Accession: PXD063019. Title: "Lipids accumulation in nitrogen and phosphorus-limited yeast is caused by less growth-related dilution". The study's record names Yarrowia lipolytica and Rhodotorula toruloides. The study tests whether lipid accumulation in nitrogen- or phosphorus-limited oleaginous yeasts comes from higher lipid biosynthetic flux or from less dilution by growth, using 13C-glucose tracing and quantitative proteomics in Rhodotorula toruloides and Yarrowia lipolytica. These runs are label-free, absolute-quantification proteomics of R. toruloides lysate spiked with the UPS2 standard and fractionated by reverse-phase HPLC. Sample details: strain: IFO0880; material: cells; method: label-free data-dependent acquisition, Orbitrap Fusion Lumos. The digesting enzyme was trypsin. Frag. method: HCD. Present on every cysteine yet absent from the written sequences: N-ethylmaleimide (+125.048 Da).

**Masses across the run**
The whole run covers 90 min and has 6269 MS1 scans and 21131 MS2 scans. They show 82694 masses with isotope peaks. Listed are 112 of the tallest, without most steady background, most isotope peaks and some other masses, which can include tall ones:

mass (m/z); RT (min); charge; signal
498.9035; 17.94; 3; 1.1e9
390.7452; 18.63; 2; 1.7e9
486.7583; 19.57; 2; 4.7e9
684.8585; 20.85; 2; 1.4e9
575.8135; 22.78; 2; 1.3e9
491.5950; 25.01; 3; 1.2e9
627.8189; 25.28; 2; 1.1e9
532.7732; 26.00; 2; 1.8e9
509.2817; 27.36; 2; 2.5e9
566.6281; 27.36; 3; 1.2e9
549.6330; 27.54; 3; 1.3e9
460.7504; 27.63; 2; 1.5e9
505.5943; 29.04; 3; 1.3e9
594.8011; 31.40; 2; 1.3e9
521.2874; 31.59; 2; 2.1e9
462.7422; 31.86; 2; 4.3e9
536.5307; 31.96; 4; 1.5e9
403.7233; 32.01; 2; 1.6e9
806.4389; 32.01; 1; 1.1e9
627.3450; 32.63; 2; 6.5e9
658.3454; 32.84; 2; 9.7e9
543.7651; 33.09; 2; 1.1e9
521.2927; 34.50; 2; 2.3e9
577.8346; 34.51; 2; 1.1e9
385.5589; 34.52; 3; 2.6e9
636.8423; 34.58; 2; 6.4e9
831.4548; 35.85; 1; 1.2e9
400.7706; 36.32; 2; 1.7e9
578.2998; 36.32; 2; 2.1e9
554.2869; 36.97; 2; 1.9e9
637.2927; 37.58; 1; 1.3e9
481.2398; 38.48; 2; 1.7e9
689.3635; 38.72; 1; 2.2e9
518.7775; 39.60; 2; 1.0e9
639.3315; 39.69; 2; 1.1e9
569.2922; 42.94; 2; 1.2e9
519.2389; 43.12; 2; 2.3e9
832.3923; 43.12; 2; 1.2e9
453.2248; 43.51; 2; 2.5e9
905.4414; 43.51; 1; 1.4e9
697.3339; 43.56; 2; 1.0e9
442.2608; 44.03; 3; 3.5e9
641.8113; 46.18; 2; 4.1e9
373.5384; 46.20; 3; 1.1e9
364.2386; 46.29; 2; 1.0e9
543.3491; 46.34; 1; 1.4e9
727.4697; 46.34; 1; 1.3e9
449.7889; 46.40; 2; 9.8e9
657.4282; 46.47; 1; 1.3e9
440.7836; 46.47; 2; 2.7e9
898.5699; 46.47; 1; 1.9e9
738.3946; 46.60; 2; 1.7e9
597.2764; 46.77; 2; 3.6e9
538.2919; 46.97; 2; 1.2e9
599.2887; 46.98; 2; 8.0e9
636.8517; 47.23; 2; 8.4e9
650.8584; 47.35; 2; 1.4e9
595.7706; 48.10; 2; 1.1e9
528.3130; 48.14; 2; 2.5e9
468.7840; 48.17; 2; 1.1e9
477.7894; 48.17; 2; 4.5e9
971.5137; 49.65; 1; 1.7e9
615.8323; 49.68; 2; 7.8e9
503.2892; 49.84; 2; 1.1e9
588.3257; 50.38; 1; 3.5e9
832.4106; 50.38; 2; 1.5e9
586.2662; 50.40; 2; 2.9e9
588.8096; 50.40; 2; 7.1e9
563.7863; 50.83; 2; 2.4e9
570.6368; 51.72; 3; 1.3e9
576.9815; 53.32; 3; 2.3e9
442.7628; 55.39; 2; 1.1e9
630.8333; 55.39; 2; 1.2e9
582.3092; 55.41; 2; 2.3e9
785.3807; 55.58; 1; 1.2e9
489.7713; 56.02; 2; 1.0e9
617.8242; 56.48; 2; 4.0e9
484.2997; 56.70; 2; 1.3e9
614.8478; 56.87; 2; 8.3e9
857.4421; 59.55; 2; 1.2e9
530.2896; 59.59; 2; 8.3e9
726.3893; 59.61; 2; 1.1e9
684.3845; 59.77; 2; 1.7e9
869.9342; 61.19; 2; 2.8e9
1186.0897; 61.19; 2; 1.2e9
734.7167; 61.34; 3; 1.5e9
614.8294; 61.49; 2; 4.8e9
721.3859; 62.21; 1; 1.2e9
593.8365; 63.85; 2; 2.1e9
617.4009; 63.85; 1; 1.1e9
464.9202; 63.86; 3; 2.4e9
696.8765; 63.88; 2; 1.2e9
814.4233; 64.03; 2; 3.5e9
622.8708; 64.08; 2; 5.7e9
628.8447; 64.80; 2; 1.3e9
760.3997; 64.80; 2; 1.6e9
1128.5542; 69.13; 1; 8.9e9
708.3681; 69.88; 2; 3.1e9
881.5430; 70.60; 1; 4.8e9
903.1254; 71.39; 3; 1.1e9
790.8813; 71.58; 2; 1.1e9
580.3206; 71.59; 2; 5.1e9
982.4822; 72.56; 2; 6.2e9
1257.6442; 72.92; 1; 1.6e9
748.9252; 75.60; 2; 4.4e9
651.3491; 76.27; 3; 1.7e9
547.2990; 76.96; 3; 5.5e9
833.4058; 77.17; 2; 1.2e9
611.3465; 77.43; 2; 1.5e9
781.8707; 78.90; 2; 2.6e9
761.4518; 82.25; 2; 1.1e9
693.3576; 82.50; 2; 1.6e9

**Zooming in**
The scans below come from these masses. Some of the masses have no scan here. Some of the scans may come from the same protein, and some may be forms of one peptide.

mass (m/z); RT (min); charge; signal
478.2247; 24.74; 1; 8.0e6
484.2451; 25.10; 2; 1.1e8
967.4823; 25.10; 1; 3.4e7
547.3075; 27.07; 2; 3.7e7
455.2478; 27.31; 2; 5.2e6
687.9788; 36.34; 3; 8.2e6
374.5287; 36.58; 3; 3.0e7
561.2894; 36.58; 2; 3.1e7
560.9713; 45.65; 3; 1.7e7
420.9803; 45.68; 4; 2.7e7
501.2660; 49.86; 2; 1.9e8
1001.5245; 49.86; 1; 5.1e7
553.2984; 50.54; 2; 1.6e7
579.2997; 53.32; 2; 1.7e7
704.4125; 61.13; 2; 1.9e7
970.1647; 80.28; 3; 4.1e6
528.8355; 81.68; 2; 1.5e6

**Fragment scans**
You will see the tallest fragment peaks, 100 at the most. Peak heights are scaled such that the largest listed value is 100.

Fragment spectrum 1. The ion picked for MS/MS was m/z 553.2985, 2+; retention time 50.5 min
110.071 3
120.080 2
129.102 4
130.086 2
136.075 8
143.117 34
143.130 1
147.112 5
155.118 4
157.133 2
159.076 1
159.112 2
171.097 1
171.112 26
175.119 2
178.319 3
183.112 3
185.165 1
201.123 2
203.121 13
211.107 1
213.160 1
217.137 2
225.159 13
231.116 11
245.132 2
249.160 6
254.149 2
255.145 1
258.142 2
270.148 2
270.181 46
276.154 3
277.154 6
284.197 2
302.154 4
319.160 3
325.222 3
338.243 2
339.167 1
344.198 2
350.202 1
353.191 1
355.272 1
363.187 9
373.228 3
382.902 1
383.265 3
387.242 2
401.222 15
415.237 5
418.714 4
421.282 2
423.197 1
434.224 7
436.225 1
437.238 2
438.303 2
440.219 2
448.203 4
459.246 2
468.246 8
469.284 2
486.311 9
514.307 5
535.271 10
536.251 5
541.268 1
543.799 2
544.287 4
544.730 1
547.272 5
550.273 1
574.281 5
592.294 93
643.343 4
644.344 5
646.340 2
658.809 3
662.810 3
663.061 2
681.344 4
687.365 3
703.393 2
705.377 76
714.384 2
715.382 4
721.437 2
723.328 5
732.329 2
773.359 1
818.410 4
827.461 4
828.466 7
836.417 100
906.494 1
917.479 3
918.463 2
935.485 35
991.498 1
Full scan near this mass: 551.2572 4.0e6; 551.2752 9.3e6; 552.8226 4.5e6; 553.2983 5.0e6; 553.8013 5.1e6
Proposed sequence: GLVMLGTASEK 99%
What each peak is: 836.42 -> y8+, 592.29 -> y6+, 705.38 -> y7+, 270.18 -> b3+, 935.49 -> y9+, 143.12 -> a2+, 171.11 -> b2+, 401.22 -> b4+, 203.12 -> internal-VM-CO, 231.12 -> internal-VM, 535.27 -> y5+, 363.19 -> y3+, 486.31 -> a5+, 468.25 -> y9++, 434.22 -> y4+, 514.31 -> b5+, 574.28 -> y6-H2O+, 147.11 -> y1+, 818.41 -> y8-H2O+, 302.15 -> internal-MLG, 418.71 -> y8++, 129.10 -> y1-H2O+, 687.37 -> y7-H2O+, 276.15 -> y2+, 373.23 -> a4+, 917.48 -> y9-H2O+, 918.46 -> y9-NH3+, 217.14 -> internal-ML-CO, 130.09 -> y1-NH3+, 344.20 -> internal-LVM, 245.13 -> internal-ML, 459.25 -> y9-H2O++, 258.14 -> y2-H2O+, 185.17 -> internal-LV-CO, 159.08 -> internal-GT, 213.16 -> internal-LV, 353.19 -> y7++

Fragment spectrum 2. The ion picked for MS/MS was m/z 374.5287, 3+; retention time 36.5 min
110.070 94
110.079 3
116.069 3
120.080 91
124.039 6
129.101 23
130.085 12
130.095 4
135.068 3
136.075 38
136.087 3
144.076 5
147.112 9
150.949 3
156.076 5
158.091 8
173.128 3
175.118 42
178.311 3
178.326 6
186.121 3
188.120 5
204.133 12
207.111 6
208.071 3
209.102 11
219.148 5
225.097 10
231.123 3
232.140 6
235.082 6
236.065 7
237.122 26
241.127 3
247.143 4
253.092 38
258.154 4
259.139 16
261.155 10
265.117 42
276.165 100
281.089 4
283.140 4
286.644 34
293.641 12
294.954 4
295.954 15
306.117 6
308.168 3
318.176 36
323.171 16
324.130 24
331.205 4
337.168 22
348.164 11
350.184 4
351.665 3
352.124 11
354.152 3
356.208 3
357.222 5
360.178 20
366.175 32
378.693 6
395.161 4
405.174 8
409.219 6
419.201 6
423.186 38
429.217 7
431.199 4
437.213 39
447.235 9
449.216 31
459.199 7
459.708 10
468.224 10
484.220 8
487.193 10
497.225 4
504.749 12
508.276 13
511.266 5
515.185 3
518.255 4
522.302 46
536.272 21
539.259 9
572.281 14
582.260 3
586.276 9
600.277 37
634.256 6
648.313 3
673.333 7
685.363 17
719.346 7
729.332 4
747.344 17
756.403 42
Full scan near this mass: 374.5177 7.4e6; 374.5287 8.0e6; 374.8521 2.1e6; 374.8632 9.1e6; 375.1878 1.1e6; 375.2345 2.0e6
Proposed sequence: LDHAYFVTR 99%
What each peak is: 276.17 -> y2+, 110.07 -> imm. H, 120.08 -> imm. F, 522.30 -> y4+, 175.12 -> y1+, 756.40 -> y6+, 437.21 -> b4+, 136.08 -> imm. Y, 253.09 -> internal-DH, 600.28 -> b5+, 366.18 -> b3+, 324.13 -> internal-DHA, 747.34 -> b6+, 685.36 -> y5+, 259.14 -> y2-NH3+, 572.28 -> a5+, 504.75 -> y8++, 209.10 -> internal-HA, 348.16 -> b3-H2O+, 487.19 -> internal-DHAY, 225.10 -> internal-DH-CO, 447.24 -> y7++, 158.09 -> y1-NH3+, 719.35 -> a6+, 409.22 -> a4+, 419.20 -> b4-H2O+, 357.22 -> y3-H2O+, 219.15 -> internal-FV-CO, 188.12 -> y3++, 258.15 -> y2-H2O+, 247.14 -> internal-FV, 729.33 -> b6-H2O+, 582.26 -> b5-H2O+

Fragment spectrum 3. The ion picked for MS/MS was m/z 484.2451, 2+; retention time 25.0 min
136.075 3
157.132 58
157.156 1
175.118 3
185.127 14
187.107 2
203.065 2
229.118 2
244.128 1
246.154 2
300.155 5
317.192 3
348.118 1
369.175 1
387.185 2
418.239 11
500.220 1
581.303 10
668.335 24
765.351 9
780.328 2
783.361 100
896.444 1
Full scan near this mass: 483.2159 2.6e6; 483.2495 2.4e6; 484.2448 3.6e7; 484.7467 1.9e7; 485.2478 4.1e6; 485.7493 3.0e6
Proposed sequence: AIDSYTAAR 99%
What each peak is: 783.36 -> y7+, 157.13 -> a2+, 668.34 -> y6+, 185.13 -> b2+, 418.24 -> y4+, 581.30 -> y5+, 765.35 -> y7-H2O+, 300.16 -> b3+, 317.19 -> y3+, 136.08 -> imm. Y, 175.12 -> y1+, 229.12 -> internal-ID, 203.07 -> internal-DS, 387.19 -> b4+, 246.15 -> y2+, 244.13 -> internal-TAA, 896.44 -> y8+, 369.18 -> b4-H2O+

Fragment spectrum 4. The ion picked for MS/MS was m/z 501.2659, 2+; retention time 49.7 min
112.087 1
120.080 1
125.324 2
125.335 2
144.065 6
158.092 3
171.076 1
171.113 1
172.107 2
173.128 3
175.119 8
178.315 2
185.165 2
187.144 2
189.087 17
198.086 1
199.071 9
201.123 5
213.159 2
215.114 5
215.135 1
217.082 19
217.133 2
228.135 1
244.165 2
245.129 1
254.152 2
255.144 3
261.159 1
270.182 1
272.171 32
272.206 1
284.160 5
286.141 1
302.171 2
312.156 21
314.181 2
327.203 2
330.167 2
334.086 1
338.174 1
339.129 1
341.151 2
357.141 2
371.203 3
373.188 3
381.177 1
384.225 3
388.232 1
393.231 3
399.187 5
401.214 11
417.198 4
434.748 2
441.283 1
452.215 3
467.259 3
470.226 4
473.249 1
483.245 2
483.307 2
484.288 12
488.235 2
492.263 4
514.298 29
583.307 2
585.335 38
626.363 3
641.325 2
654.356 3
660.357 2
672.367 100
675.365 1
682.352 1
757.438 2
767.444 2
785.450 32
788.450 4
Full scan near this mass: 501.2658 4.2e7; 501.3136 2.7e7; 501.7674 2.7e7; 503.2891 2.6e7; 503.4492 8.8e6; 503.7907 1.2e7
Proposed sequence: DTLSALEPR 99%
What each peak is: 672.37 -> y6+, 585.34 -> y5+, 785.45 -> y7+, 272.17 -> y2+, 514.30 -> y4+, 312.16 -> b3-H2O+, 217.08 -> b2+, 189.09 -> a2+, 401.21 -> y3+, 199.07 -> b2-H2O+, 175.12 -> y1+, 399.19 -> b4-H2O+, 201.12 -> internal-LS, 417.20 -> b4+, 470.23 -> b5-H2O+, 492.26 -> precursor-H2O++, 384.23 -> y7-H2O++, 393.23 -> y7++, 255.14 -> y2-NH3+, 654.36 -> y6-H2O+, 173.13 -> internal-LS-CO, 158.09 -> y1-NH3+, 330.17 -> b3+, 488.24 -> b5+, 434.75 -> y8-H2O++, 767.44 -> y7-H2O+, 302.17 -> a3+, 583.31 -> b6-H2O+, 112.09 -> imm. R-NH3

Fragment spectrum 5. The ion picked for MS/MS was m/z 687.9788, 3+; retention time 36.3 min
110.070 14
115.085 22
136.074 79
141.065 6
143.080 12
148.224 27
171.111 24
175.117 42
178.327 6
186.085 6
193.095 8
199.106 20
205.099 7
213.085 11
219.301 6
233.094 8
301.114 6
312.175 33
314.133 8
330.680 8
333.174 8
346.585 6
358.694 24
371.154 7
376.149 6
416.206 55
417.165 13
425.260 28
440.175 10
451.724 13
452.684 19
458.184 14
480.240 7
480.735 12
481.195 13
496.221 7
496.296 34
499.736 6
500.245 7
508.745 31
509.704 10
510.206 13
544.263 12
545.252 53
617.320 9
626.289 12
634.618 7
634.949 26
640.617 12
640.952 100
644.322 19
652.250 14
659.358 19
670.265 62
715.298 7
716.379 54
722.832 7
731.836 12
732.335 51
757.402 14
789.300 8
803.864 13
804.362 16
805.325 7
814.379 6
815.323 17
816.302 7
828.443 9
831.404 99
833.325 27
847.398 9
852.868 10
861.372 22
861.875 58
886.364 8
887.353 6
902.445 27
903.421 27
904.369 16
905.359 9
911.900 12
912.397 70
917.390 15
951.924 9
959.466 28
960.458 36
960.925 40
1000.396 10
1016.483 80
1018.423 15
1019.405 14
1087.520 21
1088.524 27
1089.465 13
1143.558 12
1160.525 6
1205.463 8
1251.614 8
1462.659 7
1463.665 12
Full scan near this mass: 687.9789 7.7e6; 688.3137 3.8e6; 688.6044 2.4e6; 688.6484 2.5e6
Proposed sequence: AAPTDGSPDYAGGADGYAIHR 99%
What each peak is: 831.40 -> y7+, 1016.48 -> y10+, 136.07 -> imm. Y, 416.21 -> y7++, 716.38 -> y6+, 175.12 -> y1+, 496.30 -> y4+, 312.18 -> y2+, 508.75 -> y10++, 959.47 -> y9+, 425.26 -> y3+, 902.45 -> y8+, 1088.52 -> y11+ 13C, 171.11 -> internal-PT-CO, 358.69 -> y6++, 861.37 -> y17++, 115.09 -> a2+, 1087.52 -> y11+, 199.11 -> internal-PT, 659.36 -> y5+, 804.36 -> y16++ 13C, 458.18 -> internal-PTDGS, 110.07 -> imm. H, 451.72 -> y8++, 803.86 -> y16++, 911.90 -> y18++, 143.08 -> b2+, 640.62 -> y19+++, 1463.67 -> y14+ 13C, 544.26 -> y11++, 731.84 -> y14++, 213.09 -> internal-PD, 852.87 -> y17-NH3++, 314.13 -> internal-PTD, 480.24 -> y9++, 1462.66 -> y14+, 722.83 -> y14-H2O++, 371.15 -> internal-PTDG, 376.15 -> internal-PDY, 186.09 -> internal-AGG, 301.11 -> internal-GGAD, 499.74 -> y10-H2O++, 814.38 -> y7-NH3+

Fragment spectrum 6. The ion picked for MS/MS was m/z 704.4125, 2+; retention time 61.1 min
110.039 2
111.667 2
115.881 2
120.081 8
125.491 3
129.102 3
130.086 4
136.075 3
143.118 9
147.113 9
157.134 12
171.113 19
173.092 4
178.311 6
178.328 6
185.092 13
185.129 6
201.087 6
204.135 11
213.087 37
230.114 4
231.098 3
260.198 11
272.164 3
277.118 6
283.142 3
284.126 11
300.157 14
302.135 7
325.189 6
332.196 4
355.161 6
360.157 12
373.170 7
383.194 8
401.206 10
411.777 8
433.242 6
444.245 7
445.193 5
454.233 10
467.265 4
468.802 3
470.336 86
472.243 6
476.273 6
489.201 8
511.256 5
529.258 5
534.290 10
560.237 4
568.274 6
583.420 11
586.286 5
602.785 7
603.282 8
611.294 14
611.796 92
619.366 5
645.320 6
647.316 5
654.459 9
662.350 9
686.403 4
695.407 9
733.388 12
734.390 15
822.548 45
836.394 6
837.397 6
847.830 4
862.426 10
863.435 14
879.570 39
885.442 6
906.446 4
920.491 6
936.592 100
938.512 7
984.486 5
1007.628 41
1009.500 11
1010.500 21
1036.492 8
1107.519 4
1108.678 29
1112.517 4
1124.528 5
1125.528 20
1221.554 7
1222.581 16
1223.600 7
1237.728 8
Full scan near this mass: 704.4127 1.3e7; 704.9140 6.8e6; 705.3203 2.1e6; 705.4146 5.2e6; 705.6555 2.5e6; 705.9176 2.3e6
Proposed sequence: VAETAGGPAAIPIIK 99%
What each peak is: 936.59 -> y10+, 470.34 -> y4+, 822.55 -> y8+, 1007.63 -> y11+, 879.57 -> y9+, 213.09 -> internal-ET-H2O, 1108.68 -> y12+, 171.11 -> b2+, 300.16 -> b3+, 157.13 -> internal-AI-CO, 284.13 -> internal-AET-H2O, 260.20 -> y2+, 583.42 -> y5+, 454.23 -> b5-H2O+, 401.21 -> b4+, 654.46 -> y6+, 147.11 -> y1+, 695.41 -> precursor-H2O++, 143.12 -> a2+, 1237.73 -> y13+, 411.78 -> y8++, 383.19 -> b4-H2O+, 444.25 -> a5+, 302.14 -> internal-AET, 472.24 -> b5+, 920.49 -> b11-H2O+, 185.13 -> internal-AI, 568.27 -> b7-H2O+, 201.09 -> internal-AE, 511.26 -> b6-H2O+, 529.26 -> b6+, 619.37 -> y13++, 586.29 -> b7+, 130.09 -> y1-NH3+, 173.09 -> internal-TA, 230.11 -> internal-TAG, 231.10 -> internal-ET, 272.16 -> a3+, 283.14 -> internal-AGGP, 468.80 -> y10++, 129.10 -> y1-H2O+

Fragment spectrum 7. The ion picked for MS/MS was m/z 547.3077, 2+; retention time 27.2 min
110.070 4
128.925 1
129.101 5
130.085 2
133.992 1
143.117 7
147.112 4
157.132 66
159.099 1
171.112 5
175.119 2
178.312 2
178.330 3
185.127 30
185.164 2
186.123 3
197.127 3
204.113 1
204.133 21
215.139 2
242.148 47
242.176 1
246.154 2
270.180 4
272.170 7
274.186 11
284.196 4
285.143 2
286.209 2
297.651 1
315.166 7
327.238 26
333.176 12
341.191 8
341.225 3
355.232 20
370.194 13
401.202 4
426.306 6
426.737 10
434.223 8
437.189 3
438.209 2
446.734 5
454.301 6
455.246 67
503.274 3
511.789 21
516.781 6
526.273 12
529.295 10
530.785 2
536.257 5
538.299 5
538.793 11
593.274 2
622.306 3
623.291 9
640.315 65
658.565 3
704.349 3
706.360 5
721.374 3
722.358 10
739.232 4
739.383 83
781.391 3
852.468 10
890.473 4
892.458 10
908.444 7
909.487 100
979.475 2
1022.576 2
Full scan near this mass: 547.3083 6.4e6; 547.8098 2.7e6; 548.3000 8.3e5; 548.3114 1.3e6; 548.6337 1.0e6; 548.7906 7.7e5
Proposed sequence: ALGLVNANHGK 99%
What each peak is: 909.49 -> y9+, 739.38 -> y7+, 455.25 -> y9++, 157.13 -> a2+, 640.32 -> y6+, 242.15 -> b3+, 185.13 -> b2+, 327.24 -> a4+, 511.79 -> y10++, 204.13 -> y2+, 355.23 -> b4+, 370.19 -> y7++, 526.27 -> y5+, 538.79 -> precursor-NH3++, 426.74 -> y8++, 852.47 -> y8+, 722.36 -> y7-NH3+, 892.46 -> y9-NH3+, 623.29 -> y6-NH3+, 341.19 -> y3+, 143.12 -> internal-LG-CO, 426.31 -> a5+, 454.30 -> b5+, 129.10 -> y1-H2O+, 171.11 -> internal-LG, 538.30 -> precursor-H2O++, 446.73 -> y9-NH3++, 890.47 -> b9+, 147.11 -> y1+, 284.20 -> internal-LGL, 270.18 -> internal-GLV, 110.07 -> imm. H, 437.19 -> internal-NANH, 186.12 -> y2-H2O+, 503.27 -> y10-NH3++, 1022.58 -> y10+, 130.09 -> y1-NH3+, 438.21 -> y4-NH3+

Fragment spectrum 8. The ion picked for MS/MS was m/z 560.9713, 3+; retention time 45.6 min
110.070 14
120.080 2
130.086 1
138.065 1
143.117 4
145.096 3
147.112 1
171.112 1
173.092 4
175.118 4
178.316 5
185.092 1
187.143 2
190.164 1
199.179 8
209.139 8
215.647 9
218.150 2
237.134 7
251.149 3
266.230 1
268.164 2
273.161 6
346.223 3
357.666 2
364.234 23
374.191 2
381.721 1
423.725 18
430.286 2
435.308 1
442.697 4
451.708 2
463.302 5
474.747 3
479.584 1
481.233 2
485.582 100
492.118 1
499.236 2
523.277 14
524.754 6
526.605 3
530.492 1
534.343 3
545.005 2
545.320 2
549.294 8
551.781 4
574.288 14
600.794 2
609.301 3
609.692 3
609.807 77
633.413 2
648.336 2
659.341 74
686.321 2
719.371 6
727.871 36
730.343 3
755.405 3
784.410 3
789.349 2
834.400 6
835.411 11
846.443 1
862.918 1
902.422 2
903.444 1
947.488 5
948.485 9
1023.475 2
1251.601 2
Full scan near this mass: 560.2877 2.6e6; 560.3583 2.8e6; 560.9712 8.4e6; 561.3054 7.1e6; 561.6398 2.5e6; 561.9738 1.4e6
Proposed sequence: LLHVAVSDVSDDVRR 99%
What each peak is: 485.58 -> y13+++, 609.81 -> y11++, 659.34 -> y12++, 727.87 -> y13++, 364.23 -> b3+, 423.73 -> y7++, 110.07 -> imm. H, 523.28 -> y14+++, 574.29 -> y10++, 215.65 -> y3++, 199.18 -> a2+, 209.14 -> internal-HV-CO, 237.13 -> internal-HV, 524.75 -> y9++, 273.16 -> y4++, 463.30 -> b4+, 143.12 -> internal-VA-CO, 175.12 -> y1+, 251.15 -> internal-LH, 730.34 -> y6-NH3+, 534.34 -> b5+, 784.41 -> y14++, 346.22 -> b3-H2O+, 545.32 -> y4+, 374.19 -> y6++, 633.41 -> b6+, 430.29 -> y3+, 481.23 -> y8++, 171.11 -> internal-VA, 846.44 -> y7+, 435.31 -> a4+

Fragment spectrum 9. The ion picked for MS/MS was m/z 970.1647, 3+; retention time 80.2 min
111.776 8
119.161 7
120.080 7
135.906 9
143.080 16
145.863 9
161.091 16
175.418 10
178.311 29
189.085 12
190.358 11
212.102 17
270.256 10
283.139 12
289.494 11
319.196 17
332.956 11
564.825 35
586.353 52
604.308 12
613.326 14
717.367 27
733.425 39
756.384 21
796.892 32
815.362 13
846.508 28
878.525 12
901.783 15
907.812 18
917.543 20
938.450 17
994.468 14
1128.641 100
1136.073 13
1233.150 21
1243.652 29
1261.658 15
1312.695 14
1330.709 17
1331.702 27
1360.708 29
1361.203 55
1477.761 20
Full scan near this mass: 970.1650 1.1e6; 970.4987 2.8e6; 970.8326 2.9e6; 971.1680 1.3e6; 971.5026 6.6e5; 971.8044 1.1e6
Proposed sequence: STPTGPNIHPVQTTFSDPNALFGPLTAK 90%
What each peak is: 1128.64 -> y11+, 1361.20 -> y26++ 13C, 586.35 -> y6+, 733.43 -> y7+, 564.83 -> y11++, 1360.71 -> y26++, 1243.65 -> y12+, 846.51 -> y8+, 1331.70 -> y13+ 13C, 1233.15 -> y23++, 1477.76 -> y14+, 917.54 -> y9+, 212.10 -> internal-PN, 1330.71 -> y13+, 319.20 -> y3+, 161.09 -> a2+, 1261.66 -> y24++, 1312.70 -> y13-H2O+, 613.33 -> y12-H2O++, 283.14 -> internal-PNA, 189.09 -> b2+, 120.08 -> imm. F

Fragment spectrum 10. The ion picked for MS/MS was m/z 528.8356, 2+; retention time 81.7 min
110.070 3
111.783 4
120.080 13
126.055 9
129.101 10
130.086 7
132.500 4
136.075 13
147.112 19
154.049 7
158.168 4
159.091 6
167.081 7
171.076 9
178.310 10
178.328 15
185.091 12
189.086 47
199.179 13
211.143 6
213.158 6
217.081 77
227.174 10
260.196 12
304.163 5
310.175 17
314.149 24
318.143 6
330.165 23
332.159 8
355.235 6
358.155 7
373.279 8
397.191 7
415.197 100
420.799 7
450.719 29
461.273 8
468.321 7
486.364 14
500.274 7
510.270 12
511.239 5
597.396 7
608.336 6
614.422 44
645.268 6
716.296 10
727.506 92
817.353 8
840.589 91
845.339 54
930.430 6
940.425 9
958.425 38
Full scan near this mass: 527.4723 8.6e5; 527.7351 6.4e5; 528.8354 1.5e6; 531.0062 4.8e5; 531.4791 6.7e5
Proposed sequence: SEILQLLIK 99%
What each peak is: 727.51 -> y6+, 840.59 -> y7+, 217.08 -> b2+, 189.09 -> a2+, 614.42 -> y5+, 330.17 -> b3+, 147.11 -> y1+, 486.36 -> y4+, 199.18 -> internal-IL-CO, 260.20 -> y2+, 129.10 -> y1-H2O+, 227.17 -> internal-IL, 373.28 -> y3+, 597.40 -> y5-NH3+, 420.80 -> y7++, 130.09 -> y1-NH3+, 355.24 -> internal-ILQ

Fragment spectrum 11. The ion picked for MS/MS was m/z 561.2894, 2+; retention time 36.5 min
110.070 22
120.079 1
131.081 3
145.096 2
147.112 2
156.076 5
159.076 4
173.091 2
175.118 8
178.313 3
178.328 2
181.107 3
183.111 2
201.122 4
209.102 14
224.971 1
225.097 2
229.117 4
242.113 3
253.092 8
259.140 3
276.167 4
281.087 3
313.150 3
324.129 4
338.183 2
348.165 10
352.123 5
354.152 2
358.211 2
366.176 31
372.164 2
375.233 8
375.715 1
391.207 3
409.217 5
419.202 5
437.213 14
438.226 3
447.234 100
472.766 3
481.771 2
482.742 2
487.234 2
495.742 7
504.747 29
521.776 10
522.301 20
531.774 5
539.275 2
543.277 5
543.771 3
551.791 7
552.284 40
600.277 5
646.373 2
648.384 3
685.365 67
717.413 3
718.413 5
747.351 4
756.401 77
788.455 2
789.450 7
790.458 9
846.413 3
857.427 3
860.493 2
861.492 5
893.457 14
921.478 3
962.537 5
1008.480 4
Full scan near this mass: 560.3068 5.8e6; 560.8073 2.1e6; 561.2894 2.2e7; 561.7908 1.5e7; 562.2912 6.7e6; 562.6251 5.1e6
Same neutral mass as scan 2, in a different charge state and at about the same time. Recurring here: that scan's b6+, y1+, y2+, y4+, y5+, y6+, y7++ and y8++.
Proposed sequence: LDHAYFVTR 99%
What each peak is: 447.23 -> y7++, 756.40 -> y6+, 685.37 -> y5+, 552.28 -> precursor-H2O++, 366.18 -> b3+, 504.75 -> y8++, 110.07 -> imm. H, 522.30 -> y4+, 437.21 -> b4+, 893.46 -> y7+, 209.10 -> internal-HA, 348.17 -> b3-H2O+, 175.12 -> y1+, 253.09 -> internal-DH, 375.23 -> y3+, 495.74 -> y8-H2O++, 600.28 -> b5+, 409.22 -> a4+, 419.20 -> b4-H2O+, 1008.48 -> y8+, 324.13 -> internal-DHA, 201.12 -> a2+, 747.35 -> b6+, 276.17 -> y2+, 229.12 -> b2+, 259.14 -> y2-NH3+, 438.23 -> y7-H2O++, 181.11 -> internal-HA-CO, 846.41 -> b7+, 358.21 -> y3-NH3+, 225.10 -> internal-DH-CO, 372.16 -> internal-HAY, 338.18 -> a3+, 120.08 -> imm. F

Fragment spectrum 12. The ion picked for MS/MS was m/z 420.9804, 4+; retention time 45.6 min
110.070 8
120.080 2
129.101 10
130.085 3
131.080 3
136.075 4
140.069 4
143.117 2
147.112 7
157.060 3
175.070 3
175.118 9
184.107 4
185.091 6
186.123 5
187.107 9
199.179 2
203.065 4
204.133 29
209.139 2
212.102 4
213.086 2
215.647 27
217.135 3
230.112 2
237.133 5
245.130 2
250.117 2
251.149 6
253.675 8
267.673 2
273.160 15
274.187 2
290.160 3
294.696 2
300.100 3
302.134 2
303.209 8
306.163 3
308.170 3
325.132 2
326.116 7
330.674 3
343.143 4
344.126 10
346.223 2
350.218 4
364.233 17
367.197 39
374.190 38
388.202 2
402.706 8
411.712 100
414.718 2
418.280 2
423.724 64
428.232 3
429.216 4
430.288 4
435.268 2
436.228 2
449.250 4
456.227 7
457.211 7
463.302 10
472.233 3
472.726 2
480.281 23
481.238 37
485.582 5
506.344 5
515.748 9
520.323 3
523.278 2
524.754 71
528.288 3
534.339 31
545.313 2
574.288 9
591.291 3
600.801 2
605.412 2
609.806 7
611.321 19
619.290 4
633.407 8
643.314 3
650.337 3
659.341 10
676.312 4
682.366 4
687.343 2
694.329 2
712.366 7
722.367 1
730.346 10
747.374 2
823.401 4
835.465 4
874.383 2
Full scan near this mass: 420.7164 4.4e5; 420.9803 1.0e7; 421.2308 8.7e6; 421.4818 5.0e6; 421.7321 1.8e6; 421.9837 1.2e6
The same neutral mass as scan 8, at another charge and at about the same time. Recurring here: that scan's y7++, y8++, y9++, y10++, y11++, y12++, y13+++ and y14+++.
Proposed sequence: LLHVAVSDVSDDVRR 99%
What each peak is: 524.75 -> y9++, 423.72 -> y7++, 374.19 -> y6++, 481.24 -> y8++, 534.34 -> b5+, 215.65 -> y3++, 364.23 -> b3+, 273.16 -> y4++, 463.30 -> b4+, 659.34 -> y12++, 730.35 -> y6-NH3+, 187.11 -> internal-VS, 175.12 -> y1+, 515.75 -> y9-H2O++, 574.29 -> y10++, 110.07 -> imm. H, 633.41 -> b6+, 609.81 -> y11++, 251.15 -> internal-LH, 237.13 -> internal-HV, 506.34 -> a5+, 485.58 -> y13+++, 203.07 -> internal-SD, 835.47 -> b8+, 430.29 -> y3+, 350.22 -> internal-LHV, 175.07 -> internal-SD-CO, 308.17 -> internal-HVA, 472.23 -> y8-H2O++, 330.67 -> y5++, 528.29 -> y4-NH3+, 650.34 -> y12-H2O++, 643.31 -> y5-NH3+, 209.14 -> internal-HV-CO, 747.37 -> y6+, 414.72 -> y7-H2O++, 545.31 -> y4+, 267.67 -> b5++, 302.13 -> internal-VSD, 199.18 -> a2+, 472.73 -> y8-NH3++, 600.80 -> y11-H2O++, 523.28 -> y14+++, 605.41 -> a6+, 346.22 -> b3-H2O+

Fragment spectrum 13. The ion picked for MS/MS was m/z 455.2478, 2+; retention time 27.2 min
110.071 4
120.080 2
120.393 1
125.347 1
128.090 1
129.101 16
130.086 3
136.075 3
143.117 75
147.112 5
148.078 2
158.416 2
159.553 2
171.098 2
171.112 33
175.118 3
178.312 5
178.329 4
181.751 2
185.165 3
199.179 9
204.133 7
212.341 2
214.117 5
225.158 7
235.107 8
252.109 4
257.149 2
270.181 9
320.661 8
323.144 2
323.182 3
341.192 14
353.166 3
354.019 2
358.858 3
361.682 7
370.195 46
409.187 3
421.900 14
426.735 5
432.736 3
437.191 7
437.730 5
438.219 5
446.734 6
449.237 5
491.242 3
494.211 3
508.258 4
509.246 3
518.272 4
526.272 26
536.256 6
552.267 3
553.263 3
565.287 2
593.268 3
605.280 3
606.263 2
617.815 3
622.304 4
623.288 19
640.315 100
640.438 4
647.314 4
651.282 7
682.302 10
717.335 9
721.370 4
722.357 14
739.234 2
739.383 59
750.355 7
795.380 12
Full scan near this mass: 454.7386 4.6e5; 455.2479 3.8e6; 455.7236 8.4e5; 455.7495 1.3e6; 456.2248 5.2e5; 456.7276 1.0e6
Relative to scan 7, this peptide measures about 184.12 Da lighter. Shared peaks include scan 7's y1+, y2+, y3+, y5+, y6+, y7+, y7++ and y8++. Shifted by that mass: scan 7's b4+ to 171.11 (b2+ here), b5+ to 270.18 (b3+ here).
Proposed sequence: GLVNANHGK 99%
What each peak is: 640.32 -> y6+, 143.12 -> a2+, 739.38 -> y7+, 370.20 -> y7++, 171.11 -> b2+, 526.27 -> y5+, 623.29 -> y6-NH3+, 129.10 -> y1-H2O+, 722.36 -> y7-NH3+, 341.19 -> y3+, 270.18 -> b3+, 320.66 -> y6++, 204.13 -> y2+, 361.68 -> y7-NH3++, 437.19 -> internal-NANH, 446.73 -> precursor-NH3++, 147.11 -> y1+, 214.12 -> internal-VN, 426.74 -> y8++, 110.07 -> imm. H, 252.11 -> internal-NH, 130.09 -> y1-NH3+, 509.25 -> y5-NH3+, 323.18 -> y3-H2O+, 323.14 -> internal-ANH

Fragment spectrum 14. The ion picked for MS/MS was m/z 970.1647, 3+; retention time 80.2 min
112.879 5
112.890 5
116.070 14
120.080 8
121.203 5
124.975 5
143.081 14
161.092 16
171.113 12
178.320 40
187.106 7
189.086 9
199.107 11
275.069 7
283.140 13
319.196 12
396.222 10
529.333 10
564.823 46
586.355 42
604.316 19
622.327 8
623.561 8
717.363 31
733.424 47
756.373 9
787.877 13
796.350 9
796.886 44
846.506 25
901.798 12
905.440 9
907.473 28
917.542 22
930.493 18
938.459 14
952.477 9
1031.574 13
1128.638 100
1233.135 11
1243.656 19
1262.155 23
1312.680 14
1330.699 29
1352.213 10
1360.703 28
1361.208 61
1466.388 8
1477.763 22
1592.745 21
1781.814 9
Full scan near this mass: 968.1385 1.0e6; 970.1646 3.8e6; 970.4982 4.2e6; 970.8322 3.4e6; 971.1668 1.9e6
Same precursor as scan 9 and at about the same time. Recurring here: that scan's y8+, y9+, y11+, y11++, y12+, y14+, y23++ and y26++.
Proposed sequence: STPTGPNIHPVQTTFSDPNALFGPLTAK 99%
What each peak is: 1128.64 -> y11+, 1361.21 -> y26++ 13C, 733.42 -> y7+, 564.82 -> y11++, 586.36 -> y6+, 1360.70 -> y26++, 907.47 -> y26+++, 846.51 -> y8+, 917.54 -> y9+, 1477.76 -> y14+, 1243.66 -> y12+, 161.09 -> a2+, 283.14 -> internal-PNA, 171.11 -> internal-TP-CO, 319.20 -> y3+, 1233.14 -> y23++, 199.11 -> internal-TP, 396.22 -> internal-PNAL, 529.33 -> y5+, 189.09 -> b2+, 905.44 -> b9+, 120.08 -> imm. F

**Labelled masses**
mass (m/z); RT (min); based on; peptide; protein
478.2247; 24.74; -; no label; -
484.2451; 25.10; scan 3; AIDSYTAAR; 26S proteasome regulatory subunit RPN2 (A0A0K3CFE6)
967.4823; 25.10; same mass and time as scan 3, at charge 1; AIDSYTAAR; 26S proteasome regulatory subunit RPN2 (A0A0K3CFE6)
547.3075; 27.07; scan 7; ALGLVNANHGK; 26S proteasome regulatory subunit RPN2 (A0A0K3CFE6)
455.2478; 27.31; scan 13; GLVNANHGK; 26S proteasome regulatory subunit RPN2 (A0A0K3CFE6)
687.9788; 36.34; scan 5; AAPTDGSPDYAGGADGYAIHR; BY PROTMAP: gi|472586906|gb|EMS24405.1| survival factor 1 [Rhodosporidium toruloides NP11] gi|647394915|emb|CDR36150.1| RHTO0S01e15368g1_1 [Rhodosporidium toruloides] (A0A0K3C8N7)
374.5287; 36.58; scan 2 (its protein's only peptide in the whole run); LDHAYFVTR; COP9 signalosome complex subunit 6 (A0A2T0AHL8) (rests on one peptide)
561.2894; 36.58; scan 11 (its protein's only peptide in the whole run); LDHAYFVTR; COP9 signalosome complex subunit 6 (A0A2T0AHL8) (rests on one peptide)
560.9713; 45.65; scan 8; LLHVAVSDVSDDVRR; 26S proteasome regulatory subunit RPN2 (A0A0K3CFE6)
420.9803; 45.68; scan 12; LLHVAVSDVSDDVRR; 26S proteasome regulatory subunit RPN2 (A0A0K3CFE6)
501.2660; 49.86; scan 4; DTLSALEPR; 26S proteasome regulatory subunit RPN2 (A0A0K3CFE6)
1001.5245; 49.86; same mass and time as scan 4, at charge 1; DTLSALEPR; 26S proteasome regulatory subunit RPN2 (A0A0K3CFE6)
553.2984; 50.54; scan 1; GLVMLGTASEK; 26S proteasome regulatory subunit RPN2 (A0A0K3CFE6)
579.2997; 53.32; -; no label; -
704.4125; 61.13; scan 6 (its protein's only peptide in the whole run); VAETAGGPAAIPIIK; 2-nitropropane dioxygenase (A0A511K8B3) (rests on one peptide)
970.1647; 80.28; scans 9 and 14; STPTGPNIHPVQTTFSDPNALFGPLTAK; BY PROTMAP: gi|472586906|gb|EMS24405.1| survival factor 1 [Rhodosporidium toruloides NP11] gi|647394915|emb|CDR36150.1| RHTO0S01e15368g1_1 [Rhodosporidium toruloides] (A0A0K3C8N7)
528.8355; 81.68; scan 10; SEILQLLIK; 26S proteasome regulatory subunit RPN2 (A0A0K3CFE6)

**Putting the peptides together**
- Scans 1, 3, 4, 7, 8, 10, 12 and 13: 7 peptides of 26S proteasome regulatory subunit RPN2 (FGENESH: predicted gene_3.233, A0A0K3CFE6). These scans cover residues 111-119, 211-219, 355-363, 450-460, 523-533 and 608-622 of its 1035 residues.
- Scans 5, 9 and 14: 2 peptides of BY PROTMAP: gi|472586906|gb|EMS24405.1| survival factor 1 [Rhodosporidium toruloides NP11] gi|647394915|emb|CDR36150.1| RHTO0S01e15368g1_1 [Rhodosporidium toruloides] (FGENESH: predicted gene_1.706, A0A0K3C8N7). These scans cover residues 8-35 and 171-191 of its 424 residues.